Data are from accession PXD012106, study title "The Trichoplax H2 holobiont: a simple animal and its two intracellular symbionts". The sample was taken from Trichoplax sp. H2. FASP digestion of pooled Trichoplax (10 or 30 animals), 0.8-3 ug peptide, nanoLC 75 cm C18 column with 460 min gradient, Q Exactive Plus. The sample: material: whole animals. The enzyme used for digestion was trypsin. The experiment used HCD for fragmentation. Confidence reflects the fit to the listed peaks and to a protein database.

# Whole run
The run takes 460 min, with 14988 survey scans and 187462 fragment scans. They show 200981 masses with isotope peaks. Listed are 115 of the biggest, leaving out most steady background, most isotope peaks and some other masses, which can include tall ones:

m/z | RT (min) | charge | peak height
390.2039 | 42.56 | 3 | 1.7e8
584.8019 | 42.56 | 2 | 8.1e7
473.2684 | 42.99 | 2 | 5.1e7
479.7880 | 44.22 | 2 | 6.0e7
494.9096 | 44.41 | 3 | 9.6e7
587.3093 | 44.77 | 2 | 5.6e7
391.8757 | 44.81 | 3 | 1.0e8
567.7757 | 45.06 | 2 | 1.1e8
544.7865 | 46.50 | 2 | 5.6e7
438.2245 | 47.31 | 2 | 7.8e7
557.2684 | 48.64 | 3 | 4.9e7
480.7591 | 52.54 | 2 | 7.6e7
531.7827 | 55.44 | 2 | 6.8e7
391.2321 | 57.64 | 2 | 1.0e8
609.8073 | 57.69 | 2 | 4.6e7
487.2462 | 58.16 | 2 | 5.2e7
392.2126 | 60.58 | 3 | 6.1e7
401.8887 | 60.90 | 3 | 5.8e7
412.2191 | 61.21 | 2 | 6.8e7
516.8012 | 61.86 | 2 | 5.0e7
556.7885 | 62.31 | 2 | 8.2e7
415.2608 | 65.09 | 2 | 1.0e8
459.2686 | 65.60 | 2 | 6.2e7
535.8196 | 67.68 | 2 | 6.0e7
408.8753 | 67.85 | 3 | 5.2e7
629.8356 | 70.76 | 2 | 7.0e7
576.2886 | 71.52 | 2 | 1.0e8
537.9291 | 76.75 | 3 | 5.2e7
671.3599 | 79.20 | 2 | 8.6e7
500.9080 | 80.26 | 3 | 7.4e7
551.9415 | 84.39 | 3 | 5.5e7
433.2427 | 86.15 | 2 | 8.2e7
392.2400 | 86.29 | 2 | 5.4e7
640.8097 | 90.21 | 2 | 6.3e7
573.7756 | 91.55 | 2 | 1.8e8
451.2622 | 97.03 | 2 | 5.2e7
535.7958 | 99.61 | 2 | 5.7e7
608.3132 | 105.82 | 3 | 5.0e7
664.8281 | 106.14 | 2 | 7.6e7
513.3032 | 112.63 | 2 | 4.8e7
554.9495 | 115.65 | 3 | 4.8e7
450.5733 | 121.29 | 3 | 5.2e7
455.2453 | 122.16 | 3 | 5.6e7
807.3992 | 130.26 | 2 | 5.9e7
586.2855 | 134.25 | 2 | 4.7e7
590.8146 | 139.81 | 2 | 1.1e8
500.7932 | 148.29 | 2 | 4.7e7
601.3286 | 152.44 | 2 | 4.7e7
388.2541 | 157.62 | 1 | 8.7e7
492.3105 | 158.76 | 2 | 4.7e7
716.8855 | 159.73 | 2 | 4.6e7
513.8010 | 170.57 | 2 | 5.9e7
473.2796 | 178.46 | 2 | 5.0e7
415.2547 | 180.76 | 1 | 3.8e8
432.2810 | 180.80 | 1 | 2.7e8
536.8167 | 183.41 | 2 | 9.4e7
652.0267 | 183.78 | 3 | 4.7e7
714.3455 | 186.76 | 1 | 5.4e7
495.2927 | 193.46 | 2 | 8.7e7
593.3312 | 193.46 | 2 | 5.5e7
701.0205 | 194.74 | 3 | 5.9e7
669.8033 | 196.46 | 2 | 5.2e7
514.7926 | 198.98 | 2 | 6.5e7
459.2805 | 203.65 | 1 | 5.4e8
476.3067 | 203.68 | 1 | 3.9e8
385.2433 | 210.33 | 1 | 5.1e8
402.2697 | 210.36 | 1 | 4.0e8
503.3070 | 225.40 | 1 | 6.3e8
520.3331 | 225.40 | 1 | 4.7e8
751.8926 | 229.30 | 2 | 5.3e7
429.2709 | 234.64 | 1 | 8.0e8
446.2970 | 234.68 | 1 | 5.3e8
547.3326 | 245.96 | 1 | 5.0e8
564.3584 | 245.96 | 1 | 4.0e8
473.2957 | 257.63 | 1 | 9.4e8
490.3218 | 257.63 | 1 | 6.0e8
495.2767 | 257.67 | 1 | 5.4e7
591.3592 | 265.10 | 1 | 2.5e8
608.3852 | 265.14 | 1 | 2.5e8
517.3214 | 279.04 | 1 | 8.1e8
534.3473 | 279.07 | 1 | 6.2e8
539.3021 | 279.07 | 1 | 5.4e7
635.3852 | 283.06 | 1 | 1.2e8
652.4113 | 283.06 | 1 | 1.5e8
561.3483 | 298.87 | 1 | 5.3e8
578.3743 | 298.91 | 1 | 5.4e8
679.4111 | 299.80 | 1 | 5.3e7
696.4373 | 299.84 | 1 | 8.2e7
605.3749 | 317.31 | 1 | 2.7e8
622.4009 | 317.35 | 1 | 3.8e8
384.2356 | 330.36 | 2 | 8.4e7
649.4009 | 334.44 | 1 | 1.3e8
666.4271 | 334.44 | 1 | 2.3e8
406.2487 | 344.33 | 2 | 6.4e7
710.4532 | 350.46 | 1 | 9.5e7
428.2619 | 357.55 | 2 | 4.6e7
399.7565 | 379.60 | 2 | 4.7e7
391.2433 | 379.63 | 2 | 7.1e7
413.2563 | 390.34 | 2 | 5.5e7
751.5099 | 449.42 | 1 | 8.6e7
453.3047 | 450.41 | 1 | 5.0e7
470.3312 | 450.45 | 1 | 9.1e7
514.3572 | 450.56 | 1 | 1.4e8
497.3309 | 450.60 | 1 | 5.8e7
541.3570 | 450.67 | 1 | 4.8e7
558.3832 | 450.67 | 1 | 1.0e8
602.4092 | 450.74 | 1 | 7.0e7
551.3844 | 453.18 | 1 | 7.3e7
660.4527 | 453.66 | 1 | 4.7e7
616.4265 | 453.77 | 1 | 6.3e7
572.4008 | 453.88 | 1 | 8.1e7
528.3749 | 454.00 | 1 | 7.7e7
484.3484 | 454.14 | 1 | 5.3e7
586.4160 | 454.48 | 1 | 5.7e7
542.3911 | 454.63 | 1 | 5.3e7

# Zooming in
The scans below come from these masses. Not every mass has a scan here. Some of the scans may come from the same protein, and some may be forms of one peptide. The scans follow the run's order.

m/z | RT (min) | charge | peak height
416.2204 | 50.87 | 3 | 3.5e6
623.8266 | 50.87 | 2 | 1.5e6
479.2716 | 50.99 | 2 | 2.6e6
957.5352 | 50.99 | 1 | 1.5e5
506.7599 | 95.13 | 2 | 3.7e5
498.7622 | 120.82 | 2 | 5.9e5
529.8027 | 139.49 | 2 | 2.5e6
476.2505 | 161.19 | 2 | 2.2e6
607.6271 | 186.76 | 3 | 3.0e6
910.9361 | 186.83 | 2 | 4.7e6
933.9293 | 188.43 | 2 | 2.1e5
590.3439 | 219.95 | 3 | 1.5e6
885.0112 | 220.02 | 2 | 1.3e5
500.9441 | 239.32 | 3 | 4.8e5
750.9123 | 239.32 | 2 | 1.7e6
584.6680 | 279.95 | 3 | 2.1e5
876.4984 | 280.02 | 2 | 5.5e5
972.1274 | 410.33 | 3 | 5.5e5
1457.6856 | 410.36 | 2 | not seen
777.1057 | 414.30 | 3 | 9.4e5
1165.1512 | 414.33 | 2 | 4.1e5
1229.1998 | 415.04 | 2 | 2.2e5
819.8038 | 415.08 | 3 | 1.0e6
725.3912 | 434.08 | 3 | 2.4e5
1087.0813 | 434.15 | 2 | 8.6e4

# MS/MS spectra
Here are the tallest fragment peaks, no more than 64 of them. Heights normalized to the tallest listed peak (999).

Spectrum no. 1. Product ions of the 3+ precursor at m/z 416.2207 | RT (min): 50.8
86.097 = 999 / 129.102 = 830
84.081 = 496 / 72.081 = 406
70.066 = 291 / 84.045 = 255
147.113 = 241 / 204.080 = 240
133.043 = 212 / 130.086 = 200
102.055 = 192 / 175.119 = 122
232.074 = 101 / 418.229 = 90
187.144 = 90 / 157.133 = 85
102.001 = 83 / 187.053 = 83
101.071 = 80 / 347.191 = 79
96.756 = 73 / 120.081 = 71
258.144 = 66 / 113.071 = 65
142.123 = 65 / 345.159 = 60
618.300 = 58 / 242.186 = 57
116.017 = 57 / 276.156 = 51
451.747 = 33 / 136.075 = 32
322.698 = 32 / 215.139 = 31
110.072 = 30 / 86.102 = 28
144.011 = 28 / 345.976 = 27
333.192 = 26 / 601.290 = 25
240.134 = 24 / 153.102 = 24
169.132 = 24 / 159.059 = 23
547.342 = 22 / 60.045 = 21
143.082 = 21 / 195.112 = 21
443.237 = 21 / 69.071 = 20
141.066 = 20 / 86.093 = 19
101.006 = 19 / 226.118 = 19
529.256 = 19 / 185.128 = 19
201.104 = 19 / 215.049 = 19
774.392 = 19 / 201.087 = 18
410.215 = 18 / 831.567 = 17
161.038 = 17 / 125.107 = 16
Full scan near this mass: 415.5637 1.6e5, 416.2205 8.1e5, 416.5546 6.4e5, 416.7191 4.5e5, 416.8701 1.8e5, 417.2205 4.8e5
Best hit: C(cam)AIKVEQAAEK - 99%
From: AP complex subunit beta (TRIADDRAFT_57237, B3RYW3, Trichoplax adhaerens)
Marked peaks: 147.113 y1 +K, 276.156 y2 +E, 347.191 y3 +A, 418.229 y4 +A, 774.392 y7 +VEQ, 451.747 y8^2 +K, 232.074 b2 +C(cam)A, 345.159 b3 +I, 129.102 y1-H2O, 130.086 y1-NH3, 258.144 y2-H2O, 201.104 y4-NH3^2, 529.256 y5-NH3, 443.237 y8-NH3^2, 133.043 a1, 204.080 a2, 410.215 prec-H2O^3, 143.082 int. AA, 157.133 int. AI-CO, 185.128 int. AI, 201.087 int. AE, 242.186 int. IK, 72.081 immonium V, 84.045 immonium E-H2O, 84.081 immonium K-NH3, 86.097 immonium L/I, 101.071 immonium Q, 102.055 immonium E

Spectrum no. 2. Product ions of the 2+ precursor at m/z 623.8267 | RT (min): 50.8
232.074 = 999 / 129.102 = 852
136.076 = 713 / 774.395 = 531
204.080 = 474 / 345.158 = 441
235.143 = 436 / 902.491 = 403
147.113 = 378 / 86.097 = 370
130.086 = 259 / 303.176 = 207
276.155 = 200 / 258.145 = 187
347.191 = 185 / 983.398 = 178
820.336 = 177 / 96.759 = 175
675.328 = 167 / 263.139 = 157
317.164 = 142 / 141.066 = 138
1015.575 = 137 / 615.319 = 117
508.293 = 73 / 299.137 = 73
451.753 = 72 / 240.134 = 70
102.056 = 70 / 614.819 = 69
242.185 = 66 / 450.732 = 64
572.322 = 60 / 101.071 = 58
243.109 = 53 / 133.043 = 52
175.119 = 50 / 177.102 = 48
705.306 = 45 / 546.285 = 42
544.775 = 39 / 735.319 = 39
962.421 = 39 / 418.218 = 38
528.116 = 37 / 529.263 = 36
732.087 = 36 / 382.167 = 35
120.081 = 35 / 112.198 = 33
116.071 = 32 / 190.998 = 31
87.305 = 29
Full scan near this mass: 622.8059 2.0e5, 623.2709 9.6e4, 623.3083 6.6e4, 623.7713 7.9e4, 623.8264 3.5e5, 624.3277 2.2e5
Same neutral mass as scan 1, at another charge and at about the same time. Recurring here: scan 1's b2, b3, y1, y2, y3, y7 and y8^2.
Best hit: C(cam)AIKVEQAAEK - 99%
From: AP complex subunit beta (TRIADDRAFT_57237, B3RYW3, Trichoplax adhaerens)
Marked peaks: 147.113 y1 +K, 276.155 y2 +E, 347.191 y3 +A, 546.285 y5 +QA, 675.328 y6 +E, 774.395 y7 +V, 902.491 y8 +K, 451.753 y8^2, 1015.575 y9 +I, 508.293 y9^2, 232.074 b2 +C(cam)A, 345.158 b3 +I, 572.322 b5 +KV, 450.732 b8^2 +EQA, 129.102 y1-H2O, 130.086 y1-NH3, 258.145 y2-H2O, 529.263 y5-NH3, 133.043 a1, 204.080 a2, 317.164 a3, 614.819 prec-H2O^2, 615.319 prec-NH3^2, 242.185 int. IK, 86.097 immonium L/I, 101.071 immonium Q, 102.056 immonium E

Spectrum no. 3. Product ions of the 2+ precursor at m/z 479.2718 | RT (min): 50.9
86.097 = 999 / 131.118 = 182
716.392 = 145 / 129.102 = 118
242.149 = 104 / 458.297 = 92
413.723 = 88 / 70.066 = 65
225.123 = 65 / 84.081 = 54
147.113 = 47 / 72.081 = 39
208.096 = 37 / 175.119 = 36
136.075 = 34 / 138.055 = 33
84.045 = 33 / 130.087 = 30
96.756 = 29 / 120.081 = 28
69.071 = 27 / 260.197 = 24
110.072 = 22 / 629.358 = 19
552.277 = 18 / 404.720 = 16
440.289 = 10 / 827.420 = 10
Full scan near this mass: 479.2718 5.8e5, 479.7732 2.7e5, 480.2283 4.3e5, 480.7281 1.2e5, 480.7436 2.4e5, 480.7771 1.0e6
Best hit: IQSGNPTLK - 99%
From: AP complex subunit beta (TRIADDRAFT_57237, B3RYW3, Trichoplax adhaerens)
Marked peaks: 147.113 y1 +K, 260.197 y2 +L, 458.297 y4 +PT, 629.358 y6 +GN, 716.392 y7 +S, 242.149 b2 +IQ, 129.102 y1-H2O, 130.087 y1-NH3, 440.289 y4-H2O, 827.420 y8-NH3, 413.723 y8-H2O^2, 225.123 b2-NH3, 70.066 immonium P, 84.045 immonium Q-NH3, 84.081 immonium K-NH3, 86.097 immonium L/I

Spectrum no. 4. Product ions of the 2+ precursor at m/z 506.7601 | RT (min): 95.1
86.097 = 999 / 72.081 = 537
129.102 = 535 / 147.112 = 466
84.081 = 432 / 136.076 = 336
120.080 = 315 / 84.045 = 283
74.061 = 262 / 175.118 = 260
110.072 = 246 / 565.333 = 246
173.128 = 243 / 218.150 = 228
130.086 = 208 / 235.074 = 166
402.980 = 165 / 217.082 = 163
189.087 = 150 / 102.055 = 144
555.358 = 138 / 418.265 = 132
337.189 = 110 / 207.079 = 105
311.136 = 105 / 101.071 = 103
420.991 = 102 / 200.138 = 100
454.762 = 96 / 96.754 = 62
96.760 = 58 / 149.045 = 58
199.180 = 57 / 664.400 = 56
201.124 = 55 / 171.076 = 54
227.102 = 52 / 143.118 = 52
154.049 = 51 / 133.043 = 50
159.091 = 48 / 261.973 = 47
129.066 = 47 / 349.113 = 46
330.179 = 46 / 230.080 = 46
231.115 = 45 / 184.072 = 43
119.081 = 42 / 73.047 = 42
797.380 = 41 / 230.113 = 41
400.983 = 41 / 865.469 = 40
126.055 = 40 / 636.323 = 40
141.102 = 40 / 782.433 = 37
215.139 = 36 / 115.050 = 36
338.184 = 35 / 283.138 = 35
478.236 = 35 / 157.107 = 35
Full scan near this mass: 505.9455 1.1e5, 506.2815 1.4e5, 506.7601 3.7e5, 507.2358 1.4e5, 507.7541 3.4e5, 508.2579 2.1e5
Best hit: M(ox)SNVFTVAK - 99%
From: AP complex subunit beta (TRIADDRAFT_57237, B3RYW3, Trichoplax adhaerens)
Marked peaks: 147.112 y1 +K, 218.150 y2 +A, 418.265 y4 +TV, 565.333 y5 +F, 664.400 y6 +V, 865.469 y8 +SN, 235.074 b2 +M(ox)S, 349.113 b3 +N, 129.102 y1-H2O, 130.086 y1-NH3, 200.138 y2-H2O, 201.124 y2-NH3, 171.076 b2-CH4SO, 207.079 a2, 72.081 immonium V, 74.061 immonium T, 84.081 immonium K-NH3, 120.080 immonium F

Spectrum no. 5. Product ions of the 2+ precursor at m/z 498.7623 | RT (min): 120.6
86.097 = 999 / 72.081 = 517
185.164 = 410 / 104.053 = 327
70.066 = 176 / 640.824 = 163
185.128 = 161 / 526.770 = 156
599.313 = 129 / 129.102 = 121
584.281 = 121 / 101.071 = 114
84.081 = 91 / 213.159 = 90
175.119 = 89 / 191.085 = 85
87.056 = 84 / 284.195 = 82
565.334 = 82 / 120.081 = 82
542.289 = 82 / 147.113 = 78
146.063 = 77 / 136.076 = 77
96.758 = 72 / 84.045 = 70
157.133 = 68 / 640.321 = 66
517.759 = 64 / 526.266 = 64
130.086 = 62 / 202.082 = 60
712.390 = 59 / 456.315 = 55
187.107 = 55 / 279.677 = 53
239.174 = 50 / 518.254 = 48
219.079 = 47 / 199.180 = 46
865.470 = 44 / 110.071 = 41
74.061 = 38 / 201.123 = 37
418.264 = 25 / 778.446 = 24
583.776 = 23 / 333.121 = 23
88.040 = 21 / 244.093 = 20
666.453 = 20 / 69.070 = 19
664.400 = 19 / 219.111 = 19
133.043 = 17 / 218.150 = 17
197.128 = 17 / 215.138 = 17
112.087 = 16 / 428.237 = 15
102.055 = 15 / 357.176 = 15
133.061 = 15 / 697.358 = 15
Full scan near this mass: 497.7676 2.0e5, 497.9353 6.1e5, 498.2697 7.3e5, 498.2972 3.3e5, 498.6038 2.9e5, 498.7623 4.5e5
Against scan 4, the neutral mass is about 16.00 Da lighter. The peaks in common include scan 4's y1, y2, y4, y5, y6 and y8. Moved by the same mass: scan 4's b2 to 219.079, b3 to 333.121.
Best hit: MSNVFTVAK - 99%
From: AP complex subunit beta (TRIADDRAFT_57237, B3RYW3, Trichoplax adhaerens)
Marked peaks: 147.113 y1 +K, 218.150 y2 +A, 418.264 y4 +TV, 565.334 y5 +F, 664.400 y6 +V, 778.446 y7 +N, 865.470 y8 +S, 219.079 b2 +MS, 333.121 b3 +N, 129.102 y1-H2O, 130.086 y1-NH3, 201.123 y2-NH3, 191.085 a2, 72.081 immonium V, 74.061 immonium T, 84.081 immonium K-NH3, 87.056 immonium N, 104.053 immonium M, 120.081 immonium F

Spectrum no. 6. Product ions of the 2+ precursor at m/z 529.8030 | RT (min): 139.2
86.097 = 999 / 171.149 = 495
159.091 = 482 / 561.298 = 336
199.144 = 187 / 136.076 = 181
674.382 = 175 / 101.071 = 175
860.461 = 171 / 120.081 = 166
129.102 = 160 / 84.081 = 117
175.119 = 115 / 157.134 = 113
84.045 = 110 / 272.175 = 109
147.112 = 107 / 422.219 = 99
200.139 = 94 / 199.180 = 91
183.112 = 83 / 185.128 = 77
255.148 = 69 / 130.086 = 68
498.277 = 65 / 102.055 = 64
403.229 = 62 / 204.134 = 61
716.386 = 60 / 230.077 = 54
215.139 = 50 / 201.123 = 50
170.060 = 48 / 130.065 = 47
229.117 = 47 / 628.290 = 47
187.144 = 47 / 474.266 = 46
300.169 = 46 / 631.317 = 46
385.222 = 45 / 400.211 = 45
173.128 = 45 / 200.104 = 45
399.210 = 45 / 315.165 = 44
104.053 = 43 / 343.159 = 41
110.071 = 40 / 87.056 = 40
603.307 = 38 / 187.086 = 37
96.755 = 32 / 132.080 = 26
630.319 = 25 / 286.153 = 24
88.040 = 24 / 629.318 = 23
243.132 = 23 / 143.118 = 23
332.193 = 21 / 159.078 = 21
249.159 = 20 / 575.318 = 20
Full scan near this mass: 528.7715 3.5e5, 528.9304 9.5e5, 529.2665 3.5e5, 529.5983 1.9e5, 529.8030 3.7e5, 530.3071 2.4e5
Best hit: VVWLSAAQGK - 99%
From: AP complex subunit beta (TRIADDRAFT_57237, B3RYW3, Trichoplax adhaerens)
Marked peaks: 147.112 y1 +K, 204.134 y2 +G, 332.193 y3 +Q, 403.229 y4 +A, 474.266 y5 +A, 561.298 y6 +S, 674.382 y7 +L, 860.461 y8 +W, 199.144 b2 +VV, 385.222 b3 +W, 129.102 y1-H2O, 130.086 y1-NH3, 315.165 y3-NH3, 422.219 y8-NH3^2, 171.149 a2, 159.078 int. SA, 173.128 int. LS-CO, 183.112 int. LS-H2O, 200.104 int. AQ, 201.123 int. LS, 272.175 int. WL-CO, 286.153 int. VW, 300.169 int. WL, 84.045 immonium Q-NH3, 84.081 immonium K-NH3, 86.097 immonium L/I, 101.071 immonium Q, 159.091 immonium W

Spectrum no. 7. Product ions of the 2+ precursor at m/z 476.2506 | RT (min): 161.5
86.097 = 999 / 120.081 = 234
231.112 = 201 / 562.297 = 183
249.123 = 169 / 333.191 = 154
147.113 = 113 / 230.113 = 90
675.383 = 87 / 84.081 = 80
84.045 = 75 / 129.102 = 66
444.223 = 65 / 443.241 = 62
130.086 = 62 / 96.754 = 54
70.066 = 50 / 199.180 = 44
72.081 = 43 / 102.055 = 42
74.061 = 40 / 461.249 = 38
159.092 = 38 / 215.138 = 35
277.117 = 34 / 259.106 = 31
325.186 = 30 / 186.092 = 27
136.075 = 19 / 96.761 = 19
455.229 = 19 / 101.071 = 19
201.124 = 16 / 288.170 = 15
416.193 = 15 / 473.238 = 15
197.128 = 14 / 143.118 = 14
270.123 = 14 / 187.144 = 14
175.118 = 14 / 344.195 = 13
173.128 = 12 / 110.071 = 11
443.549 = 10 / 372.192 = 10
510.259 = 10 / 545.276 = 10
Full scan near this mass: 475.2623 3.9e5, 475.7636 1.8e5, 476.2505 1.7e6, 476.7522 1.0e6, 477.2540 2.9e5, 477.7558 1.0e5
Best hit: EFLTQWK - 99%
From: AP complex subunit beta (TRIADDRAFT_57237, B3RYW3, Trichoplax adhaerens)
Marked peaks: 147.113 y1 +K, 333.191 y2 +W, 461.249 y3 +Q, 562.297 y4 +T, 675.383 y5 +L, 277.117 b2 +EF, 129.102 y1-H2O, 130.086 y1-NH3, 443.241 y3-H2O, 444.223 y3-NH3, 545.276 y4-NH3, 259.106 b2-H2O, 372.192 b3-H2O, 473.238 b4-H2O, 102.055 a1, 249.123 a2, 187.144 int. LT-CO, 197.128 int. LT-H2O, 215.138 int. LT, 230.113 int. TQ, 416.193 int. TQW, 74.061 immonium T, 84.045 immonium E-H2O, 84.081 immonium K-NH3, 86.097 immonium L/I, 101.071 immonium Q, 120.081 immonium F, 159.092 immonium W

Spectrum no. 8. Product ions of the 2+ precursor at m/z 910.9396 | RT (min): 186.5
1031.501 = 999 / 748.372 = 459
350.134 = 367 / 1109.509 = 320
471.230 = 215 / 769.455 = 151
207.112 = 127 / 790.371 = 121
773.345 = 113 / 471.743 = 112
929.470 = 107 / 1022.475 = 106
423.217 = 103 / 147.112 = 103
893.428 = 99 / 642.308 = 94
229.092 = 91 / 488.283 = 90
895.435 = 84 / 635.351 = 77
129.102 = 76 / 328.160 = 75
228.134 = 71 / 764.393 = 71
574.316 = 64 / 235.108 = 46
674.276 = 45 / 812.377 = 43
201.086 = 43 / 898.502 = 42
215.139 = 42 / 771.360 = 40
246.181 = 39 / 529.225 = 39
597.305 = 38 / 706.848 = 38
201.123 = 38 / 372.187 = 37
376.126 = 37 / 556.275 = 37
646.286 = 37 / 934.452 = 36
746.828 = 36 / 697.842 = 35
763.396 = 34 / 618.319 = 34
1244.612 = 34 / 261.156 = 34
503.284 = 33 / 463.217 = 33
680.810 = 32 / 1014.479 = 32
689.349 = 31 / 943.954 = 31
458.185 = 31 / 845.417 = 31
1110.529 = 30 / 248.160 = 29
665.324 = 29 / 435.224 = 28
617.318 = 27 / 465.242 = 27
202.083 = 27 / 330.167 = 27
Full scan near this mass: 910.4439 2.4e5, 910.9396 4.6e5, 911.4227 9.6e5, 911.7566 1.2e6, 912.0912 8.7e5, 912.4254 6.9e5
Best hit: SFDINNVPASSDAIENK - 99%
From: AP complex subunit beta (TRIADDRAFT_57237, B3RYW3, Trichoplax adhaerens)
Marked peaks: 147.112 y1 +K, 261.156 y2 +N, 503.284 y4 +IE, 574.316 y5 +A, 689.349 y6 +D, 934.452 y9 +ASS, 1031.501 y10 +P, 1244.612 y12 +NV, 235.108 b2 +SF, 350.134 b3 +D, 463.217 b4 +I, 790.371 b7 +NNV, 129.102 y1-H2O, 372.187 y3-H2O, 1014.479 y10-NH3, 674.276 b6-NH3, 773.345 b7-NH3, 207.112 a2, 435.224 a4, 328.160 int. NNV, 458.185 int. PASSD, 529.225 int. PASSDA

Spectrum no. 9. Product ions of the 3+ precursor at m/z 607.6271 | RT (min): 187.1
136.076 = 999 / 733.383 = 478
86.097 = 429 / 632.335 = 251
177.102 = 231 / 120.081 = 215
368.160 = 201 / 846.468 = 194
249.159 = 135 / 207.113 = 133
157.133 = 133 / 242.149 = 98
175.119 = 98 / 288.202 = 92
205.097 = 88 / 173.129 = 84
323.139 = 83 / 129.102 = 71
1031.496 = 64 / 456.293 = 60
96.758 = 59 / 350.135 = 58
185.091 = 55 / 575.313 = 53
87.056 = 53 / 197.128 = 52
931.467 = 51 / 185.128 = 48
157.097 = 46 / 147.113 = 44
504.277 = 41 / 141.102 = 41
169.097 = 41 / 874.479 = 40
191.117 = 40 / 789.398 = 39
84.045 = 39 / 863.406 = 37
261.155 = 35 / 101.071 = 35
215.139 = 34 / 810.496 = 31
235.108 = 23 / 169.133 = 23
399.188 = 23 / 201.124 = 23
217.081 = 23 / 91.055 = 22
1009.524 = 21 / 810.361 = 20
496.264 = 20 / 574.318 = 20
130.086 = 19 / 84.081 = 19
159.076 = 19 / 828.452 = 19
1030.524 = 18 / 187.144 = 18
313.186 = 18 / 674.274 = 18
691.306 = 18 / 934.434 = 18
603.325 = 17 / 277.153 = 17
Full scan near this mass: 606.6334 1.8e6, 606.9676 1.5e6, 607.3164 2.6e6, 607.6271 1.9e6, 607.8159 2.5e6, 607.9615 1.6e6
Same neutral mass as scan 8, at another charge. Recurring here: scan 8's b2, b3, y1, y2, y5, y9 and y10.
Best hit: SFDINNVPASSDAIENK - 99%
From: AP complex subunit beta (TRIADDRAFT_57237, B3RYW3, Trichoplax adhaerens)
Marked peaks: 147.113 y1 +K, 261.155 y2 +N, 574.318 y5 +AIE, 863.406 y8 +SSD, 934.434 y9 +A, 1031.496 y10 +P, 235.108 b2 +SF, 350.135 b3 +D, 691.306 b6 +INN, 129.102 y1-H2O, 130.086 y1-NH3, 674.274 b6-NH3, 207.113 a2, 84.045 immonium E-H2O, 84.081 immonium K-NH3, 86.097 immonium L/I, 87.056 immonium N, 120.081 immonium F
Probable second peptide in the scan: GFYLTGASELR, charge 2, m/z 607.32; its peaks: 175.119 y1, 205.097 b2, 288.202 y2, 368.160 b3, 504.277 y4, 575.313 y5, 632.335 y6, 733.383 y7, 846.468 y8, 1009.524 y9

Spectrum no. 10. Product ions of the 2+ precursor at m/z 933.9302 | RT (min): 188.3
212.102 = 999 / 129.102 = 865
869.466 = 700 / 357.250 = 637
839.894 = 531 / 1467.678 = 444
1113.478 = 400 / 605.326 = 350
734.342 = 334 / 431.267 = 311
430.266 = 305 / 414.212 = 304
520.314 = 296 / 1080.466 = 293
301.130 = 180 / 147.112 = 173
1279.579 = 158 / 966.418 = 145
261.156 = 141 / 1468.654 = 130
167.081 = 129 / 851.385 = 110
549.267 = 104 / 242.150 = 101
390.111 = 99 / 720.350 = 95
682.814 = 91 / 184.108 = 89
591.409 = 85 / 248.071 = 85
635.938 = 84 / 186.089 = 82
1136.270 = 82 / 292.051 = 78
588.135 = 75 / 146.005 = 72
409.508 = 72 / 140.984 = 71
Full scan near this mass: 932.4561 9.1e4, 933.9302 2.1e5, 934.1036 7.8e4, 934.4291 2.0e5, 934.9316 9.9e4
Best hit: TSPNPTGVFDMN(deam)SGTVNK - 99%
From: AP complex subunit beta (TRIADDRAFT_57237, B3RYW3, Trichoplax adhaerens)
Marked peaks: 147.112 y1 +K, 261.156 y2 +N, 605.326 y6, 720.350 y7 +N(deam), 851.385 y8 +M, 966.418 y9 +D, 1113.478 y10 +F, 1467.678 y14, 734.342 y14^2, 839.894 y16^2 +PN, 129.102 y1-H2O

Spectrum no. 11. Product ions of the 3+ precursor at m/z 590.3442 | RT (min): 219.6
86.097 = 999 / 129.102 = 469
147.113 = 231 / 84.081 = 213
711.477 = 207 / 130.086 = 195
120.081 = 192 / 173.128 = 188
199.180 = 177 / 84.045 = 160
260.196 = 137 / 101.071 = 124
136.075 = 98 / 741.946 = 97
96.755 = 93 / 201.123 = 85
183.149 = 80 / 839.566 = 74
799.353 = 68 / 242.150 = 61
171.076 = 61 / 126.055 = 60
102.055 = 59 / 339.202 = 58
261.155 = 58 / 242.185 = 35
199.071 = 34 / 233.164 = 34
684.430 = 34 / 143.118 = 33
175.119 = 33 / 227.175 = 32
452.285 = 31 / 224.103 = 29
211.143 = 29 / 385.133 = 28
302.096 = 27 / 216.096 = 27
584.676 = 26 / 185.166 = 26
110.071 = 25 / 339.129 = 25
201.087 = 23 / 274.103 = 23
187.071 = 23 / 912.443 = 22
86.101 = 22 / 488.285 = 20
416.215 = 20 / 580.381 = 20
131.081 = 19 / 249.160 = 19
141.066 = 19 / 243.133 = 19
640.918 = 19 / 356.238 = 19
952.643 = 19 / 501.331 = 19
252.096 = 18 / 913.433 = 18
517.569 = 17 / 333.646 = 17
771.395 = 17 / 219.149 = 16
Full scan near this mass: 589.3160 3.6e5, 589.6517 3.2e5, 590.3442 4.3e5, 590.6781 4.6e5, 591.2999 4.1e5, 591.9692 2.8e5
Best hit: QSADSSLQLKPLGAILK - 99%
From: AP complex subunit beta (TRIADDRAFT_57237, B3RYW3, Trichoplax adhaerens)
Marked peaks: 147.113 y1 +K, 260.196 y2 +L, 501.331 y5 +GAI, 711.477 y7 +PL, 356.238 y7^2, 839.566 y8 +K, 952.643 y9 +L, 640.918 y12^2 +SLQ, 684.430 y13^2 +S, 741.946 y14^2 +D, 216.096 b2 +QS, 129.102 y1-H2O, 130.086 y1-NH3, 242.185 y2-H2O, 199.071 b2-NH3, 385.133 b4-NH3, 799.353 b8-H2O, 912.443 b9-H2O, 913.433 b9-NH3, 101.071 a1, 584.676 prec-NH3^3, 173.128 int. SL-CO, 183.149 int. PL-CO, 187.071 int. AD, 199.180 int. IL-CO, 201.123 int. SL, 211.143 int. PL, 227.175 int. IL, 242.150 int. LQ, 274.103 int. SAD, 339.202 int. PLGA, 452.285 int. PLGAI, 84.045 immonium Q-NH3, 84.081 immonium K-NH3, 86.097 immonium L/I

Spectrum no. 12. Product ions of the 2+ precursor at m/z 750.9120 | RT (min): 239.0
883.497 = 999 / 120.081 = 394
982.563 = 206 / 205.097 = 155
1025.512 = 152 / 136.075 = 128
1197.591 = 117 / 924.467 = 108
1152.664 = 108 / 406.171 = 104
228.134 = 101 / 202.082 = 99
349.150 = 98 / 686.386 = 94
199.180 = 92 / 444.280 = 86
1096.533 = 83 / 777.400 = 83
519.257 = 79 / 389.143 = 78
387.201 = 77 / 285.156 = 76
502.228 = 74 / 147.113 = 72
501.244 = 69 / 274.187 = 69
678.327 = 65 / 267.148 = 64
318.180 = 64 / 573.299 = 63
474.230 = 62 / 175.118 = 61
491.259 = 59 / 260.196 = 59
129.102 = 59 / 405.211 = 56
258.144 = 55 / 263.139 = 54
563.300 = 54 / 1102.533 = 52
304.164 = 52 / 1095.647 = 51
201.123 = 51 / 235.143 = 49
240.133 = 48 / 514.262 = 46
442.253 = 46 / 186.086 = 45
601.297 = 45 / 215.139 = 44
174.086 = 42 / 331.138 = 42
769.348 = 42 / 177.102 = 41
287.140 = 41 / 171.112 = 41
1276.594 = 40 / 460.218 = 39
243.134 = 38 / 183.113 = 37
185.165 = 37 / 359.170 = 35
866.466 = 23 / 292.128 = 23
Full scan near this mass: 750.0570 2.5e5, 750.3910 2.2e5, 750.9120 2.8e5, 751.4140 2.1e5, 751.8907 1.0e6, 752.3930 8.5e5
Best hit: NSFGLVPAAQLEVR - 99%
From: AP complex subunit beta (TRIADDRAFT_57237, B3RYW3, Trichoplax adhaerens)
Marked peaks: 175.118 y1 +R, 274.187 y2 +V, 883.497 y8, 442.253 y8^2, 982.563 y9 +V, 1095.647 y10 +L, 1152.664 y11 +G, 202.082 b2 +NS, 349.150 b3 +F, 406.171 b4 +G, 519.257 b5 +L, 866.466 y8-NH3, 331.138 b3-H2O, 389.143 b4-NH3, 501.244 b5-H2O, 502.228 b5-NH3, 601.297 b6-NH3, 174.086 a2, 491.259 a5, 171.112 int. GL, 215.139 int. LE-CO, 240.133 int. PAA, 243.134 int. LE, 292.128 int. SFG, 318.180 int. FGL, 120.081 immonium F
Probable second peptide in the scan: FGVTATFVDTSDLK, charge 2, m/z 750.88; its peaks: 147.113 y1, 205.097 b2, 260.196 y2, 304.164 b3, 405.211 b4, 563.300 y5, 678.327 y6, 777.400 y7, 924.467 y8, 1025.512 y9, 1197.591 y11

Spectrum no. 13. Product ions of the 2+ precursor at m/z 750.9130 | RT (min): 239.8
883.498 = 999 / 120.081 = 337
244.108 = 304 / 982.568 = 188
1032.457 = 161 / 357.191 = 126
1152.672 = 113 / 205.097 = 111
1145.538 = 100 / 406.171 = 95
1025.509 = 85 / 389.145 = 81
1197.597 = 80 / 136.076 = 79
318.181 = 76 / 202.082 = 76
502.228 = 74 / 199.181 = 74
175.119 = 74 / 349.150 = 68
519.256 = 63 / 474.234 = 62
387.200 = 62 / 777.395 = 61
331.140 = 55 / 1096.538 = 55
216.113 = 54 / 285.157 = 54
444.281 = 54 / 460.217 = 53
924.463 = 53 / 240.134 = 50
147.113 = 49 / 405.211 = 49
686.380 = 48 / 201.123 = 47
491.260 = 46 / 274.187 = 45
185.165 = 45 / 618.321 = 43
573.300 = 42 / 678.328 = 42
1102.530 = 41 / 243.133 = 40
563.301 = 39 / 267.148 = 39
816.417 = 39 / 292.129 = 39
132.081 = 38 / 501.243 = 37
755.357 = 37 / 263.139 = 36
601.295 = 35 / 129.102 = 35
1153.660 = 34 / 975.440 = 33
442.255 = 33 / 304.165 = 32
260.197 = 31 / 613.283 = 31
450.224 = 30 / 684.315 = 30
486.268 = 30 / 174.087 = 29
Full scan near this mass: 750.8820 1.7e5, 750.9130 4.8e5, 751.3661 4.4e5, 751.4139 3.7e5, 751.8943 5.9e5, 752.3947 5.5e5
The same precursor as scan 12. Shared peaks include that scan's b4, b5, y1, y2, y8, y8^2, y9 and y11.
Best hit: NSFGLVPAAQLEVR - 99%
From: AP complex subunit beta (TRIADDRAFT_57237, B3RYW3, Trichoplax adhaerens)
Marked peaks: 175.119 y1 +R, 274.187 y2 +V, 883.498 y8, 442.255 y8^2, 982.568 y9 +V, 1152.672 y11 +GL, 202.082 b2 +NS, 349.150 b3 +F, 406.171 b4 +G, 519.256 b5 +L, 618.321 b6 +V, 331.140 b3-H2O, 389.145 b4-NH3, 501.243 b5-H2O, 502.228 b5-NH3, 601.295 b6-NH3, 174.087 a2, 491.260 a5, 240.134 int. PAA, 243.133 int. LE, 292.129 int. SFG, 318.181 int. FGL, 120.081 immonium F
Probable second peptide in the scan: FGVTATFVDTSDLK, charge 2, m/z 750.88; its peaks: 147.113 y1, 205.097 b2, 260.197 y2, 304.165 b3, 405.211 b4, 563.301 y5, 678.328 y6, 777.395 y7, 924.463 y8, 1025.509 y9, 1197.597 y11

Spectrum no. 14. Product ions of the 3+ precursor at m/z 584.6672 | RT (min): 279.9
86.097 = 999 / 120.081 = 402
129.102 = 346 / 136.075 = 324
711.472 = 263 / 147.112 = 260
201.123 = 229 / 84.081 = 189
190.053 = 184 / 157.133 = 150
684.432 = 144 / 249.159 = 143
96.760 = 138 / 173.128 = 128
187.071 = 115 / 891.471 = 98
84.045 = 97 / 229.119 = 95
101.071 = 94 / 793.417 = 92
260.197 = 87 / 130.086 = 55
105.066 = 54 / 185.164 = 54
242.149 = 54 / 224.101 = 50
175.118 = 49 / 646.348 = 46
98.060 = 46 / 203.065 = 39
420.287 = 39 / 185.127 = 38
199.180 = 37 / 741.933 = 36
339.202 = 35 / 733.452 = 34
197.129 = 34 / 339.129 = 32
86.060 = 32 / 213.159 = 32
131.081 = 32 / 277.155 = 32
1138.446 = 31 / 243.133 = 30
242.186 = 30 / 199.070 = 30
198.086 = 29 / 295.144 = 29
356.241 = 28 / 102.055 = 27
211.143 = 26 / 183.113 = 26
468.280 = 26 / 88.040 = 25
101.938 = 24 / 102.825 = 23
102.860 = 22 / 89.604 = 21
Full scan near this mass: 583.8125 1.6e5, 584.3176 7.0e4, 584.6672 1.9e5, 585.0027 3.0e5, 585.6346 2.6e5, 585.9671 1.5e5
Compared with scan 11, the neutral mass is about 17.03 Da lighter. Recurring here: that scan's y1, y2, y7, y7^2 and y13^2. Moved by the same mass: that scan's b2 to 199.070.
Best hit: (pyro)-QSADSSLQLKPLGAILK - 90%
From: AP complex subunit beta (TRIADDRAFT_57237, B3RYW3, Trichoplax adhaerens)
Marked peaks: 147.112 y1 +K, 260.197 y2 +L, 711.472 y7, 356.241 y7^2, 420.287 y8^2 +K, 684.432 y13^2, 199.070 b2 +(pyro)-QS, 129.102 y1-H2O, 130.086 y1-NH3, 242.186 y2-H2O, 84.045 a1, 242.149 int. LGA, 339.202 int. PLGA, 84.081 immonium K-NH3, 86.097 immonium L/I, 88.040 immonium D, 101.071 immonium Q

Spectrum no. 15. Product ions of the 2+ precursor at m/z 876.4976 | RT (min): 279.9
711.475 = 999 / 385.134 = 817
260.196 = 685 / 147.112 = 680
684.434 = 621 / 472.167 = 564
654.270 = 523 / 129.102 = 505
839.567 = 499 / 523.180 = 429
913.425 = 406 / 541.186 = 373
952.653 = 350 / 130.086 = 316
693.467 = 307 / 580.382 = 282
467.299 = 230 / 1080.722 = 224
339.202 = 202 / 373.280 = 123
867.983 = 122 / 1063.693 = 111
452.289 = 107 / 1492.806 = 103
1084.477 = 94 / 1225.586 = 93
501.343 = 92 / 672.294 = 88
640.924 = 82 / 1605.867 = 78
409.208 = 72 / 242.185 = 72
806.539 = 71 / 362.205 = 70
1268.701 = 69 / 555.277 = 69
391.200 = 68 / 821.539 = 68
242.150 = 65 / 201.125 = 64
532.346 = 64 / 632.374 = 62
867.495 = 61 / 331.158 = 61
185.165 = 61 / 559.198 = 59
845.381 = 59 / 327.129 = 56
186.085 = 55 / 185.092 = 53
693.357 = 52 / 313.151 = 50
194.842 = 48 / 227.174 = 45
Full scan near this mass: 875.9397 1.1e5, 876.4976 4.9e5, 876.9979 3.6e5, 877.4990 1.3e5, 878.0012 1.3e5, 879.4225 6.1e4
The same neutral mass as scan 14, at another charge and at about the same time. The peaks in common include scan 14's y1, y2, y7 and y13^2.
Best hit: (pyro)-QSADSSLQLKPLGAILK - 99%
From: AP complex subunit beta (TRIADDRAFT_57237, B3RYW3, Trichoplax adhaerens)
Marked peaks: 147.112 y1 +K, 260.196 y2 +L, 373.280 y3 +I, 501.343 y5 +GA, 711.475 y7 +PL, 839.567 y8 +K, 952.653 y9 +L, 1080.722 y10 +Q, 640.924 y12^2 +SL, 684.434 y13^2 +S, 385.134 b4, 472.167 b5 +S, 559.198 b6 +S, 913.425 b9 +LQL, 1492.806 b15, 129.102 y1-H2O, 130.086 y1-NH3, 242.185 y2-H2O, 1063.693 y10-NH3, 532.346 y10-NH3^2, 541.186 b6-H2O, 654.270 b7-H2O, 867.495 prec-H2O^2, 867.983 prec-NH3^2, 201.125 int. SL, 227.174 int. IL, 242.150 int. LQ, 339.202 int. PLGA, 452.289 int. PLGAI, 467.299 int. QLKP

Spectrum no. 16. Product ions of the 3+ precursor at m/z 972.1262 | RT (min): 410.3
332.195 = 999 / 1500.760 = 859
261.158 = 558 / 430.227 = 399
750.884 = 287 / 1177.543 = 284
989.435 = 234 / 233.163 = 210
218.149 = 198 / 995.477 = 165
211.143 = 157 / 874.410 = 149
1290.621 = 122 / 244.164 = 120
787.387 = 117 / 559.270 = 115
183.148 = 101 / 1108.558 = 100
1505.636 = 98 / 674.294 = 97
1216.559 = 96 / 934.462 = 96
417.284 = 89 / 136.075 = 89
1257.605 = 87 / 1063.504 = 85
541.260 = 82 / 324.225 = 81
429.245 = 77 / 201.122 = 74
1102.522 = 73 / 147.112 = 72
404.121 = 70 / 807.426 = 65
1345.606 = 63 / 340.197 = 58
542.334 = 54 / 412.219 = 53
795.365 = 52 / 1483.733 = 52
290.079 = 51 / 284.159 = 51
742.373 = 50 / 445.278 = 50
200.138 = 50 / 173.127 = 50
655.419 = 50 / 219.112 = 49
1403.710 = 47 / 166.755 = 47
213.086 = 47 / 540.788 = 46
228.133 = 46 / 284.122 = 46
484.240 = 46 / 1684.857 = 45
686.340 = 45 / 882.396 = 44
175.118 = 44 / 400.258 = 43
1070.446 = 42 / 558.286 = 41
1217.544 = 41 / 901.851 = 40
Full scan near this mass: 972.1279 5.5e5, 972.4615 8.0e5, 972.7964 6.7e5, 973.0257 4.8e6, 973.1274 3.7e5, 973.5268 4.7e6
Best hit: YPNKYESIISTLC(cam)ENLDSLDEPDAK - 99%
From: AP complex subunit beta (TRIADDRAFT_57237, B3RYW3, Trichoplax adhaerens)
Marked peaks: 147.112 y1 +K, 218.149 y2 +A, 430.227 y4 +PD, 559.270 y5 +E, 674.294 y6 +D, 787.387 y7 +L, 874.410 y8 +S, 989.435 y9 +D, 1102.522 y10 +L, 1216.559 y11 +N, 1345.606 y12 +E, 1505.636 y13 +C(cam), 795.365 b6, 882.396 b7 +S, 995.477 b8 +I, 1108.558 b9 +I, 200.138 y2-H2O, 201.122 y2-NH3, 412.219 y4-H2O, 541.260 y5-H2O, 284.122 int. PDA, 340.197 int. PNK, 404.121 int. C(cam)EN, 136.075 immonium Y
Probable second peptide in the scan: IFALPLINEFTQENAPK, charge 2, m/z 973.03; its peaks: 244.164 y2, 261.158 b2, 332.195 b3, 429.245 y4, 445.278 b4, 542.334 b5, 558.286 y5, 655.419 b6, 686.340 y6, 934.462 y8, 1063.504 y9, 1177.543 y10, 1290.621 y11, 1403.710 y12, 1500.760 y13

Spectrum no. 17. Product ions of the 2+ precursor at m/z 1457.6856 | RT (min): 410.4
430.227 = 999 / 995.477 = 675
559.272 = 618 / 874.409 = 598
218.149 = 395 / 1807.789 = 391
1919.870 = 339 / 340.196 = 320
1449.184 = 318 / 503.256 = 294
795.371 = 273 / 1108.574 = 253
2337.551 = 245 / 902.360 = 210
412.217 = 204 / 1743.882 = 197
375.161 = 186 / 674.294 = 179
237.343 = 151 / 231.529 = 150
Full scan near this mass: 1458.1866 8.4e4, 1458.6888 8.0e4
The same neutral mass as scan 16, in a different charge state and at about the same time. Recurring here: that scan's b6, b8, b9, y2, y4, y5, y6 and y8.
Best hit: YPNKYESIISTLC(cam)ENLDSLDEPDAK - 90%
From: AP complex subunit beta (TRIADDRAFT_57237, B3RYW3, Trichoplax adhaerens)
Marked peaks: 218.149 y2 +AK, 430.227 y4 +PD, 559.272 y5 +E, 674.294 y6 +D, 874.409 y8 +SL, 1919.870 y17, 375.161 b3 +YPN, 503.256 b4 +K, 795.371 b6 +YE, 995.477 b8 +SI, 1108.574 b9 +I, 412.217 y4-H2O, 1449.184 prec-NH3^2, 340.196 int. PNK

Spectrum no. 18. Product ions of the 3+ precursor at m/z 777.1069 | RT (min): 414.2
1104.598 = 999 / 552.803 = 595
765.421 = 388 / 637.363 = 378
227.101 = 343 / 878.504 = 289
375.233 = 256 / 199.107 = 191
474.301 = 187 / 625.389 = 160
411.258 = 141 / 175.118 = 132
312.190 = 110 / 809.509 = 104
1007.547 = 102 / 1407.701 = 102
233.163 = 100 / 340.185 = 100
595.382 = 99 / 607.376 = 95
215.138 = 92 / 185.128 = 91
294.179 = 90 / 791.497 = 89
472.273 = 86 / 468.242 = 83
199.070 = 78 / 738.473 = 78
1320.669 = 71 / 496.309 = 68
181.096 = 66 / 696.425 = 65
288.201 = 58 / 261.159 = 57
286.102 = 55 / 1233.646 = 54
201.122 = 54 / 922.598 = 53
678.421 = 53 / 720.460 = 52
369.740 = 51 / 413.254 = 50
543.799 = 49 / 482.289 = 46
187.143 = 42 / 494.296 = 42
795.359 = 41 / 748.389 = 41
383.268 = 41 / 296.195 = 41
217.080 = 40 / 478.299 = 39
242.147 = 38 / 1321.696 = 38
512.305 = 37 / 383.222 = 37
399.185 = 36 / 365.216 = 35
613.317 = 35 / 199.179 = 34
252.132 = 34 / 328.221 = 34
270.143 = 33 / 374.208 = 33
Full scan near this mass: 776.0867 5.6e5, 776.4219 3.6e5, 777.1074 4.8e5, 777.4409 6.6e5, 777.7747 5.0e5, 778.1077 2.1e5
Best hit: LAPTLVTLLSSEPEIQYVSLR - 99%
From: AP complex subunit beta (TRIADDRAFT_57237, B3RYW3, Trichoplax adhaerens)
Marked peaks: 175.118 y1 +R, 288.201 y2 +L, 375.233 y3 +S, 474.301 y4 +V, 637.363 y5 +Y, 765.421 y6 +Q, 878.504 y7 +I, 1007.547 y8 +E, 1104.598 y9 +P, 552.803 y9^2, 1233.646 y10 +E, 1320.669 y11 +S, 1407.701 y12 +S, 185.128 b2 +LA, 496.309 b5 +PTL, 595.382 b6 +V, 696.425 b7 +T, 809.509 b8 +L, 922.598 b9 +L, 748.389 y6-NH3, 374.208 y6-H2O^2, 543.799 y9-H2O^2, 365.216 b4-H2O, 478.299 b5-H2O, 678.421 b7-H2O, 791.497 b8-H2O, 181.096 int. PT-H2O, 187.143 int. TL-CO, 199.070 int. SE-H2O, 199.107 int. PT, 201.122 int. VT, 215.138 int. TL, 217.080 int. SE, 227.101 int. EP, 242.147 int. IQ, 252.132 int. APT-H2O, 270.143 int. APT, 294.179 int. PTL-H2O, 312.190 int. PTL, 328.221 int. TLL, 340.185 int. PEI, 411.258 int. PTLV, 468.242 int. PEIQ, 512.305 int. PTLVT, 625.389 int. PTLVTL

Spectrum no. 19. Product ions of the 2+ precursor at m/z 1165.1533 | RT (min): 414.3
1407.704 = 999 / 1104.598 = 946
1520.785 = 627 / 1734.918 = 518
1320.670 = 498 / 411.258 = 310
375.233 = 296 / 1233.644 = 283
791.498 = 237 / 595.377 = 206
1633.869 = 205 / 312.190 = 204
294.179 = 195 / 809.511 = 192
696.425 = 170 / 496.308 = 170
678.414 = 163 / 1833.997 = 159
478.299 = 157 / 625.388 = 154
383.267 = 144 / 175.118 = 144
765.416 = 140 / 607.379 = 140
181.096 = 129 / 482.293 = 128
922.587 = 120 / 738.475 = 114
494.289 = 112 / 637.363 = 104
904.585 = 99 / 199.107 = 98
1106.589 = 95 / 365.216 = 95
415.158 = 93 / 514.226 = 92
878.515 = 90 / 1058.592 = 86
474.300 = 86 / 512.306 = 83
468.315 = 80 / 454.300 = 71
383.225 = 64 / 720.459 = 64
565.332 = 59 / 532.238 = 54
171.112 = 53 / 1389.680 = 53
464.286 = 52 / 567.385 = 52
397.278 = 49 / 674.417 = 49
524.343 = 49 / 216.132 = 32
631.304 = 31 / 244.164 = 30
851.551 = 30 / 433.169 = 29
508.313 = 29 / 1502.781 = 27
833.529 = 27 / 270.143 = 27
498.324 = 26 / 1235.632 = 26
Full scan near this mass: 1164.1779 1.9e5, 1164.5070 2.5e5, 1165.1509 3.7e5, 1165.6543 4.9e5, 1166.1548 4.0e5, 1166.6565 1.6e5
Same neutral mass as scan 18, at another charge and at about the same time. Recurring here: that scan's y3, y4, y5, y6, y9, y10, y11 and y12.
Best hit: LAPTLVTLLSSEPEIQYVSLR - 99%
From: AP complex subunit beta (TRIADDRAFT_57237, B3RYW3, Trichoplax adhaerens)
Marked peaks: 175.118 y1 +R, 375.233 y3 +SL, 474.300 y4 +V, 637.363 y5 +Y, 765.416 y6 +Q, 1104.598 y9 +PEI, 1233.644 y10 +E, 1320.670 y11 +S, 1407.704 y12 +S, 1520.785 y13 +L, 1633.869 y14 +L, 1734.918 y15 +T, 1833.997 y16 +V, 383.225 b4, 496.308 b5 +L, 595.377 b6 +V, 696.425 b7 +T, 809.511 b8 +L, 922.587 b9 +L, 1389.680 y12-H2O, 1502.781 y13-H2O, 365.216 b4-H2O, 478.299 b5-H2O, 678.414 b7-H2O, 791.498 b8-H2O, 904.585 b9-H2O, 468.315 a5, 567.385 a6, 171.112 int. PT-CO, 181.096 int. PT-H2O, 199.107 int. PT, 270.143 int. APT, 294.179 int. PTL-H2O, 312.190 int. PTL, 411.258 int. PTLV, 512.306 int. PTLVT, 625.388 int. PTLVTL, 631.304 int. PEIQY

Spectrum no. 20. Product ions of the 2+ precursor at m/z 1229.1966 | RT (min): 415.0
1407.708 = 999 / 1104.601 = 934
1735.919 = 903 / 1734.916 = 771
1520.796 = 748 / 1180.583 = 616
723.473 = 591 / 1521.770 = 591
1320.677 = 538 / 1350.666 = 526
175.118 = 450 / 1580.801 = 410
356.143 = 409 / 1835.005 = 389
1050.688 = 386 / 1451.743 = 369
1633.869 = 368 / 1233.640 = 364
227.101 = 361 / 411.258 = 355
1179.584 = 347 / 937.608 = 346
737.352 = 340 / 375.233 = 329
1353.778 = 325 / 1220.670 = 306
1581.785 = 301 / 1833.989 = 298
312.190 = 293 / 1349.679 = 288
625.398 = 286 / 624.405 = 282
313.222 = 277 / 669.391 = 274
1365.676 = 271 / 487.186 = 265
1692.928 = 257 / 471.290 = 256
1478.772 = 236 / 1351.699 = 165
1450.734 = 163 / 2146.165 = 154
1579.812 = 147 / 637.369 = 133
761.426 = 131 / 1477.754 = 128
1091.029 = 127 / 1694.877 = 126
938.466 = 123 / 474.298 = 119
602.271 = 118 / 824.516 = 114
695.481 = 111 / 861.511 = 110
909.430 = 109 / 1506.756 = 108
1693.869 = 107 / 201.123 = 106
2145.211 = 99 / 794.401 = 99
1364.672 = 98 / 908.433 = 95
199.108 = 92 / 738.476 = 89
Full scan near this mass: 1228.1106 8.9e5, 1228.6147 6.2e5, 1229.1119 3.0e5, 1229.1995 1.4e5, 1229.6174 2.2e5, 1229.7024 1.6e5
Against scan 18, the neutral mass is about 128.08 Da heavier. Shared peaks include scan 18's y1, y3, y4, y5, y9, y10, y11 and y12. Shifted by that mass: scan 18's b6 to 723.473 (b7 here), b7 to 824.516 (b8 here), b8 to 937.608 (b9 here), b9 to 1050.688 (b10 here).
Best hit: KLAPTLVTLLSSEPEIQYVSLR - 99%
From: AP complex subunit beta (TRIADDRAFT_57237, B3RYW3, Trichoplax adhaerens)
Marked peaks: 175.118 y1 +R, 375.233 y3 +SL, 474.298 y4 +V, 637.369 y5 +Y, 1104.601 y9, 1233.640 y10 +E, 1320.677 y11 +S, 1407.708 y12 +S, 1520.796 y13 +L, 1633.869 y14 +L, 1734.916 y15 +T, 1833.989 y16 +V, 313.222 b3 +KLA, 624.405 b6 +PTL, 723.473 b7 +V, 824.516 b8 +T, 937.608 b9 +L, 1050.688 b10 +L, 1353.778 b13 +SSE, 695.481 a7, 1220.670 prec-NH3^2, 199.108 int. PT, 201.123 int. VT, 227.101 int. EP, 312.190 int. PTL, 356.143 int. EPE, 411.258 int. PTLV, 1735.919 y15+i, 1835.005 y16+i

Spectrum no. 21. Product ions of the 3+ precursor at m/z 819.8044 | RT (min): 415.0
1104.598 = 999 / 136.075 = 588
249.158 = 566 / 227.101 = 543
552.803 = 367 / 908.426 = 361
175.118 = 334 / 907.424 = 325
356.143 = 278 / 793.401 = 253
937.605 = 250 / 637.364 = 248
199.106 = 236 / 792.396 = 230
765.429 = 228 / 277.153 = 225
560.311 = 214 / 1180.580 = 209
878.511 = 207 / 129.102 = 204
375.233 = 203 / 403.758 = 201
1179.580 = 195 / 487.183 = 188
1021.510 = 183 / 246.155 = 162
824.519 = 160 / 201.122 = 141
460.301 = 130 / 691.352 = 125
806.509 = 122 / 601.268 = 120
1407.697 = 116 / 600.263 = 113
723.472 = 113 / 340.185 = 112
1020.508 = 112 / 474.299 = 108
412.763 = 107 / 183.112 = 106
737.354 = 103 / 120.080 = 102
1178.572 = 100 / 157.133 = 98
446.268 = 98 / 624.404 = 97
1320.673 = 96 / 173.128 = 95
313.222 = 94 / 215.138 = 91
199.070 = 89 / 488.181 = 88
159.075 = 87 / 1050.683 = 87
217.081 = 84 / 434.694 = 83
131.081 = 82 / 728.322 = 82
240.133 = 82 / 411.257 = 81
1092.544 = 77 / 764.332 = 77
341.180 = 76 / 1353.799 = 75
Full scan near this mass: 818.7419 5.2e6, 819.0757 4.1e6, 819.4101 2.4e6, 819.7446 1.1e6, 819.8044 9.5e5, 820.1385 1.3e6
The same neutral mass as scan 20, in a different charge state and at about the same time. Shared peaks include that scan's b13, y1, y3, y4, y5, y9, y11 and y12.
Best hit: KLAPTLVTLLSSEPEIQYVSLR - 99%
From: AP complex subunit beta (TRIADDRAFT_57237, B3RYW3, Trichoplax adhaerens)
Marked peaks: 175.118 y1 +R, 375.233 y3 +SL, 474.299 y4 +V, 637.364 y5 +Y, 878.511 y7 +IQ, 1104.598 y9 +PE, 552.803 y9^2, 1320.673 y11 +SE, 1407.697 y12 +S, 313.222 b3 +KLA, 624.404 b6 +PTL, 723.472 b7 +V, 824.519 b8 +T, 412.763 b8^2, 937.605 b9 +L, 1050.683 b10 +L, 1353.799 b13 +SSE, 806.509 b8-H2O, 403.758 b8-H2O^2, 460.301 b9-H2O^2, 173.128 int. VT-CO, 183.112 int. VT-H2O, 199.070 int. SE-H2O, 199.106 int. PT, 201.122 int. VT, 215.138 int. TL, 217.081 int. SE, 227.101 int. EP, 340.185 int. PEI, 356.143 int. EPE, 411.257 int. PTLV, 136.075 immonium Y
Probable second peptide in the scan: IYPEEMIQTGISAIDTMNSIAR, charge 3, m/z 818.41; its peaks: 246.155 y2, 277.153 b2, 446.268 y4, 560.311 y5, 691.352 y6, 792.396 y7, 907.424 y8, 1020.508 y9, 1178.572 y11

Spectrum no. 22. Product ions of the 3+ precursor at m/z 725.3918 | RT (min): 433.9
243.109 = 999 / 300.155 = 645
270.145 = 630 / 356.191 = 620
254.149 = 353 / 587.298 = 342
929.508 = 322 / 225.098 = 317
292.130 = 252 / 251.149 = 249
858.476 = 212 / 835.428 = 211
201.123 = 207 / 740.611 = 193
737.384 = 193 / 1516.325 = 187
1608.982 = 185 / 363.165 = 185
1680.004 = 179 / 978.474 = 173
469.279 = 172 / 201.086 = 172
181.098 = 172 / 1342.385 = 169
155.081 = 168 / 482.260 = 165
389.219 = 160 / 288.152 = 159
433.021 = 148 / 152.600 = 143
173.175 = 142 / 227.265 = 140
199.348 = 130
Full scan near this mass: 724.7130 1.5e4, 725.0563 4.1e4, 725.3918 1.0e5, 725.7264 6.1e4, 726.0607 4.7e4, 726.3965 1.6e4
Best hit: SSIAEVLPGVYQAFELILHS as its M+1 isotope - 90%
From: AP complex subunit beta (TRIADDRAFT_57237, B3RYW3, Trichoplax adhaerens)
Marked peaks: 243.109 y2 +HS, 356.191 y3 +L, 469.279 y4 +I, 858.476 y7 +FEL, 929.508 y8 +A, 737.384 y13^2, 288.152 b3 +SSI, 587.298 b6 +AEV, 225.098 y2-H2O, 270.145 b3-H2O, 155.081 int. PG, 201.086 int. AE, 201.123 int. SI, 251.149 int. LH, 254.149 int. PGV, 292.130 int. YQ, 300.155 int. AEV, 363.165 int. YQA

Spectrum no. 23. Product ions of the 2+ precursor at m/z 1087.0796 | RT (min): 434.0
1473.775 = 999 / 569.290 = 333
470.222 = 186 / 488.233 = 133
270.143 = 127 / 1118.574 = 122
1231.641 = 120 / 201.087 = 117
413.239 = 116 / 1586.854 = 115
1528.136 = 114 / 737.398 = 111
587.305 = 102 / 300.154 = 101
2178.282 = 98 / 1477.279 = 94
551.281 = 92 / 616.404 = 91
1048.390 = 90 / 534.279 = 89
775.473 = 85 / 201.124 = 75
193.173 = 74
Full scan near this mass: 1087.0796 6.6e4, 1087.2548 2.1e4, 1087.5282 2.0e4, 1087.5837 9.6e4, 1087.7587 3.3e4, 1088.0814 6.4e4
Best hit: SSIAEVLPGVYQAFELILHS - 60%
From: AP complex subunit beta (TRIADDRAFT_57237, B3RYW3, Trichoplax adhaerens), if the peptide is right
Marked peaks: 1473.775 y13, 737.398 y13^2, 1586.854 y14 +L, 488.233 b5, 587.305 b6 +V, 270.143 b3-H2O, 470.222 b5-H2O, 569.290 b6-H2O, 201.087 int. AE, 201.124 int. SI, 300.154 int. AEV, 413.239 int. IAEV

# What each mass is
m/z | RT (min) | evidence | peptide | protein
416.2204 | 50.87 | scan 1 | C(cam)AIKVEQAAEK | AP complex subunit beta (B3RYW3)
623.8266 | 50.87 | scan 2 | C(cam)AIKVEQAAEK | AP complex subunit beta (B3RYW3)
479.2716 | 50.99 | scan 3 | IQSGNPTLK | AP complex subunit beta (B3RYW3)
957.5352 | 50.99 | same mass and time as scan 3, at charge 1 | IQSGNPTLK | AP complex subunit beta (B3RYW3)
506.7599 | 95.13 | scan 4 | M(ox)SNVFTVAK | AP complex subunit beta (B3RYW3)
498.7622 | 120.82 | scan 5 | MSNVFTVAK | AP complex subunit beta (B3RYW3)
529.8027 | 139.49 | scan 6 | VVWLSAAQGK | AP complex subunit beta (B3RYW3)
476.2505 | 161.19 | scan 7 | EFLTQWK | AP complex subunit beta (B3RYW3)
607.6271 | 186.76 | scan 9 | SFDINNVPASSDAIENK | AP complex subunit beta (B3RYW3)
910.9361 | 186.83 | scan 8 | SFDINNVPASSDAIENK | AP complex subunit beta (B3RYW3)
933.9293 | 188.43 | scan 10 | TSPNPTGVFDMN(deam)SGTVNK | AP complex subunit beta (B3RYW3)
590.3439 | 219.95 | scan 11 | QSADSSLQLKPLGAILK | AP complex subunit beta (B3RYW3)
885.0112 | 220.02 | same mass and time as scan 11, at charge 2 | QSADSSLQLKPLGAILK | AP complex subunit beta (B3RYW3)
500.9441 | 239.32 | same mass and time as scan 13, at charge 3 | NSFGLVPAAQLEVR | AP complex subunit beta (B3RYW3)
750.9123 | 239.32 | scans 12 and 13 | NSFGLVPAAQLEVR | AP complex subunit beta (B3RYW3)
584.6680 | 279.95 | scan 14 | (pyro)-QSADSSLQLKPLGAILK | AP complex subunit beta (B3RYW3)
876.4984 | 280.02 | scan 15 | (pyro)-QSADSSLQLKPLGAILK | AP complex subunit beta (B3RYW3)
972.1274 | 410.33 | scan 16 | YPNKYESIISTLC(cam)ENLDSLDEPDAK | AP complex subunit beta (B3RYW3)
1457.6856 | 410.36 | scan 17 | YPNKYESIISTLC(cam)ENLDSLDEPDAK | AP complex subunit beta (B3RYW3)
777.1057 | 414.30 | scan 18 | LAPTLVTLLSSEPEIQYVSLR | AP complex subunit beta (B3RYW3)
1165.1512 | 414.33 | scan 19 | LAPTLVTLLSSEPEIQYVSLR | AP complex subunit beta (B3RYW3)
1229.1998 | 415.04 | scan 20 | KLAPTLVTLLSSEPEIQYVSLR | AP complex subunit beta (B3RYW3)
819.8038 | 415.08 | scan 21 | KLAPTLVTLLSSEPEIQYVSLR | AP complex subunit beta (B3RYW3)
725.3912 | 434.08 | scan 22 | SSIAEVLPGVYQAFELILHS as its M+1 isotope | AP complex subunit beta (B3RYW3)
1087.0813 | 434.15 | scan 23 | SSIAEVLPGVYQAFELILHS (uncertain) | AP complex subunit beta (B3RYW3), if the peptide is right

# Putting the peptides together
- Scans 1, 2, 3, 4, 5, 6, 7, 8, 9, 10, 11, 12, 13, 14, 15, 16, 17, 18, 19, 20, 21 and 22: 13 peptides of AP complex subunit beta (TRIADDRAFT_57237, B3RYW3, Trichoplax adhaerens). These scans cover residues 187-204, 280-301, 377-387, 418-442, 711-720, 759-772, 779-795, 835-841, 850-866, 869-877, 904-912 and 917-936 of its 936 residues. Scan 23 may belong here too.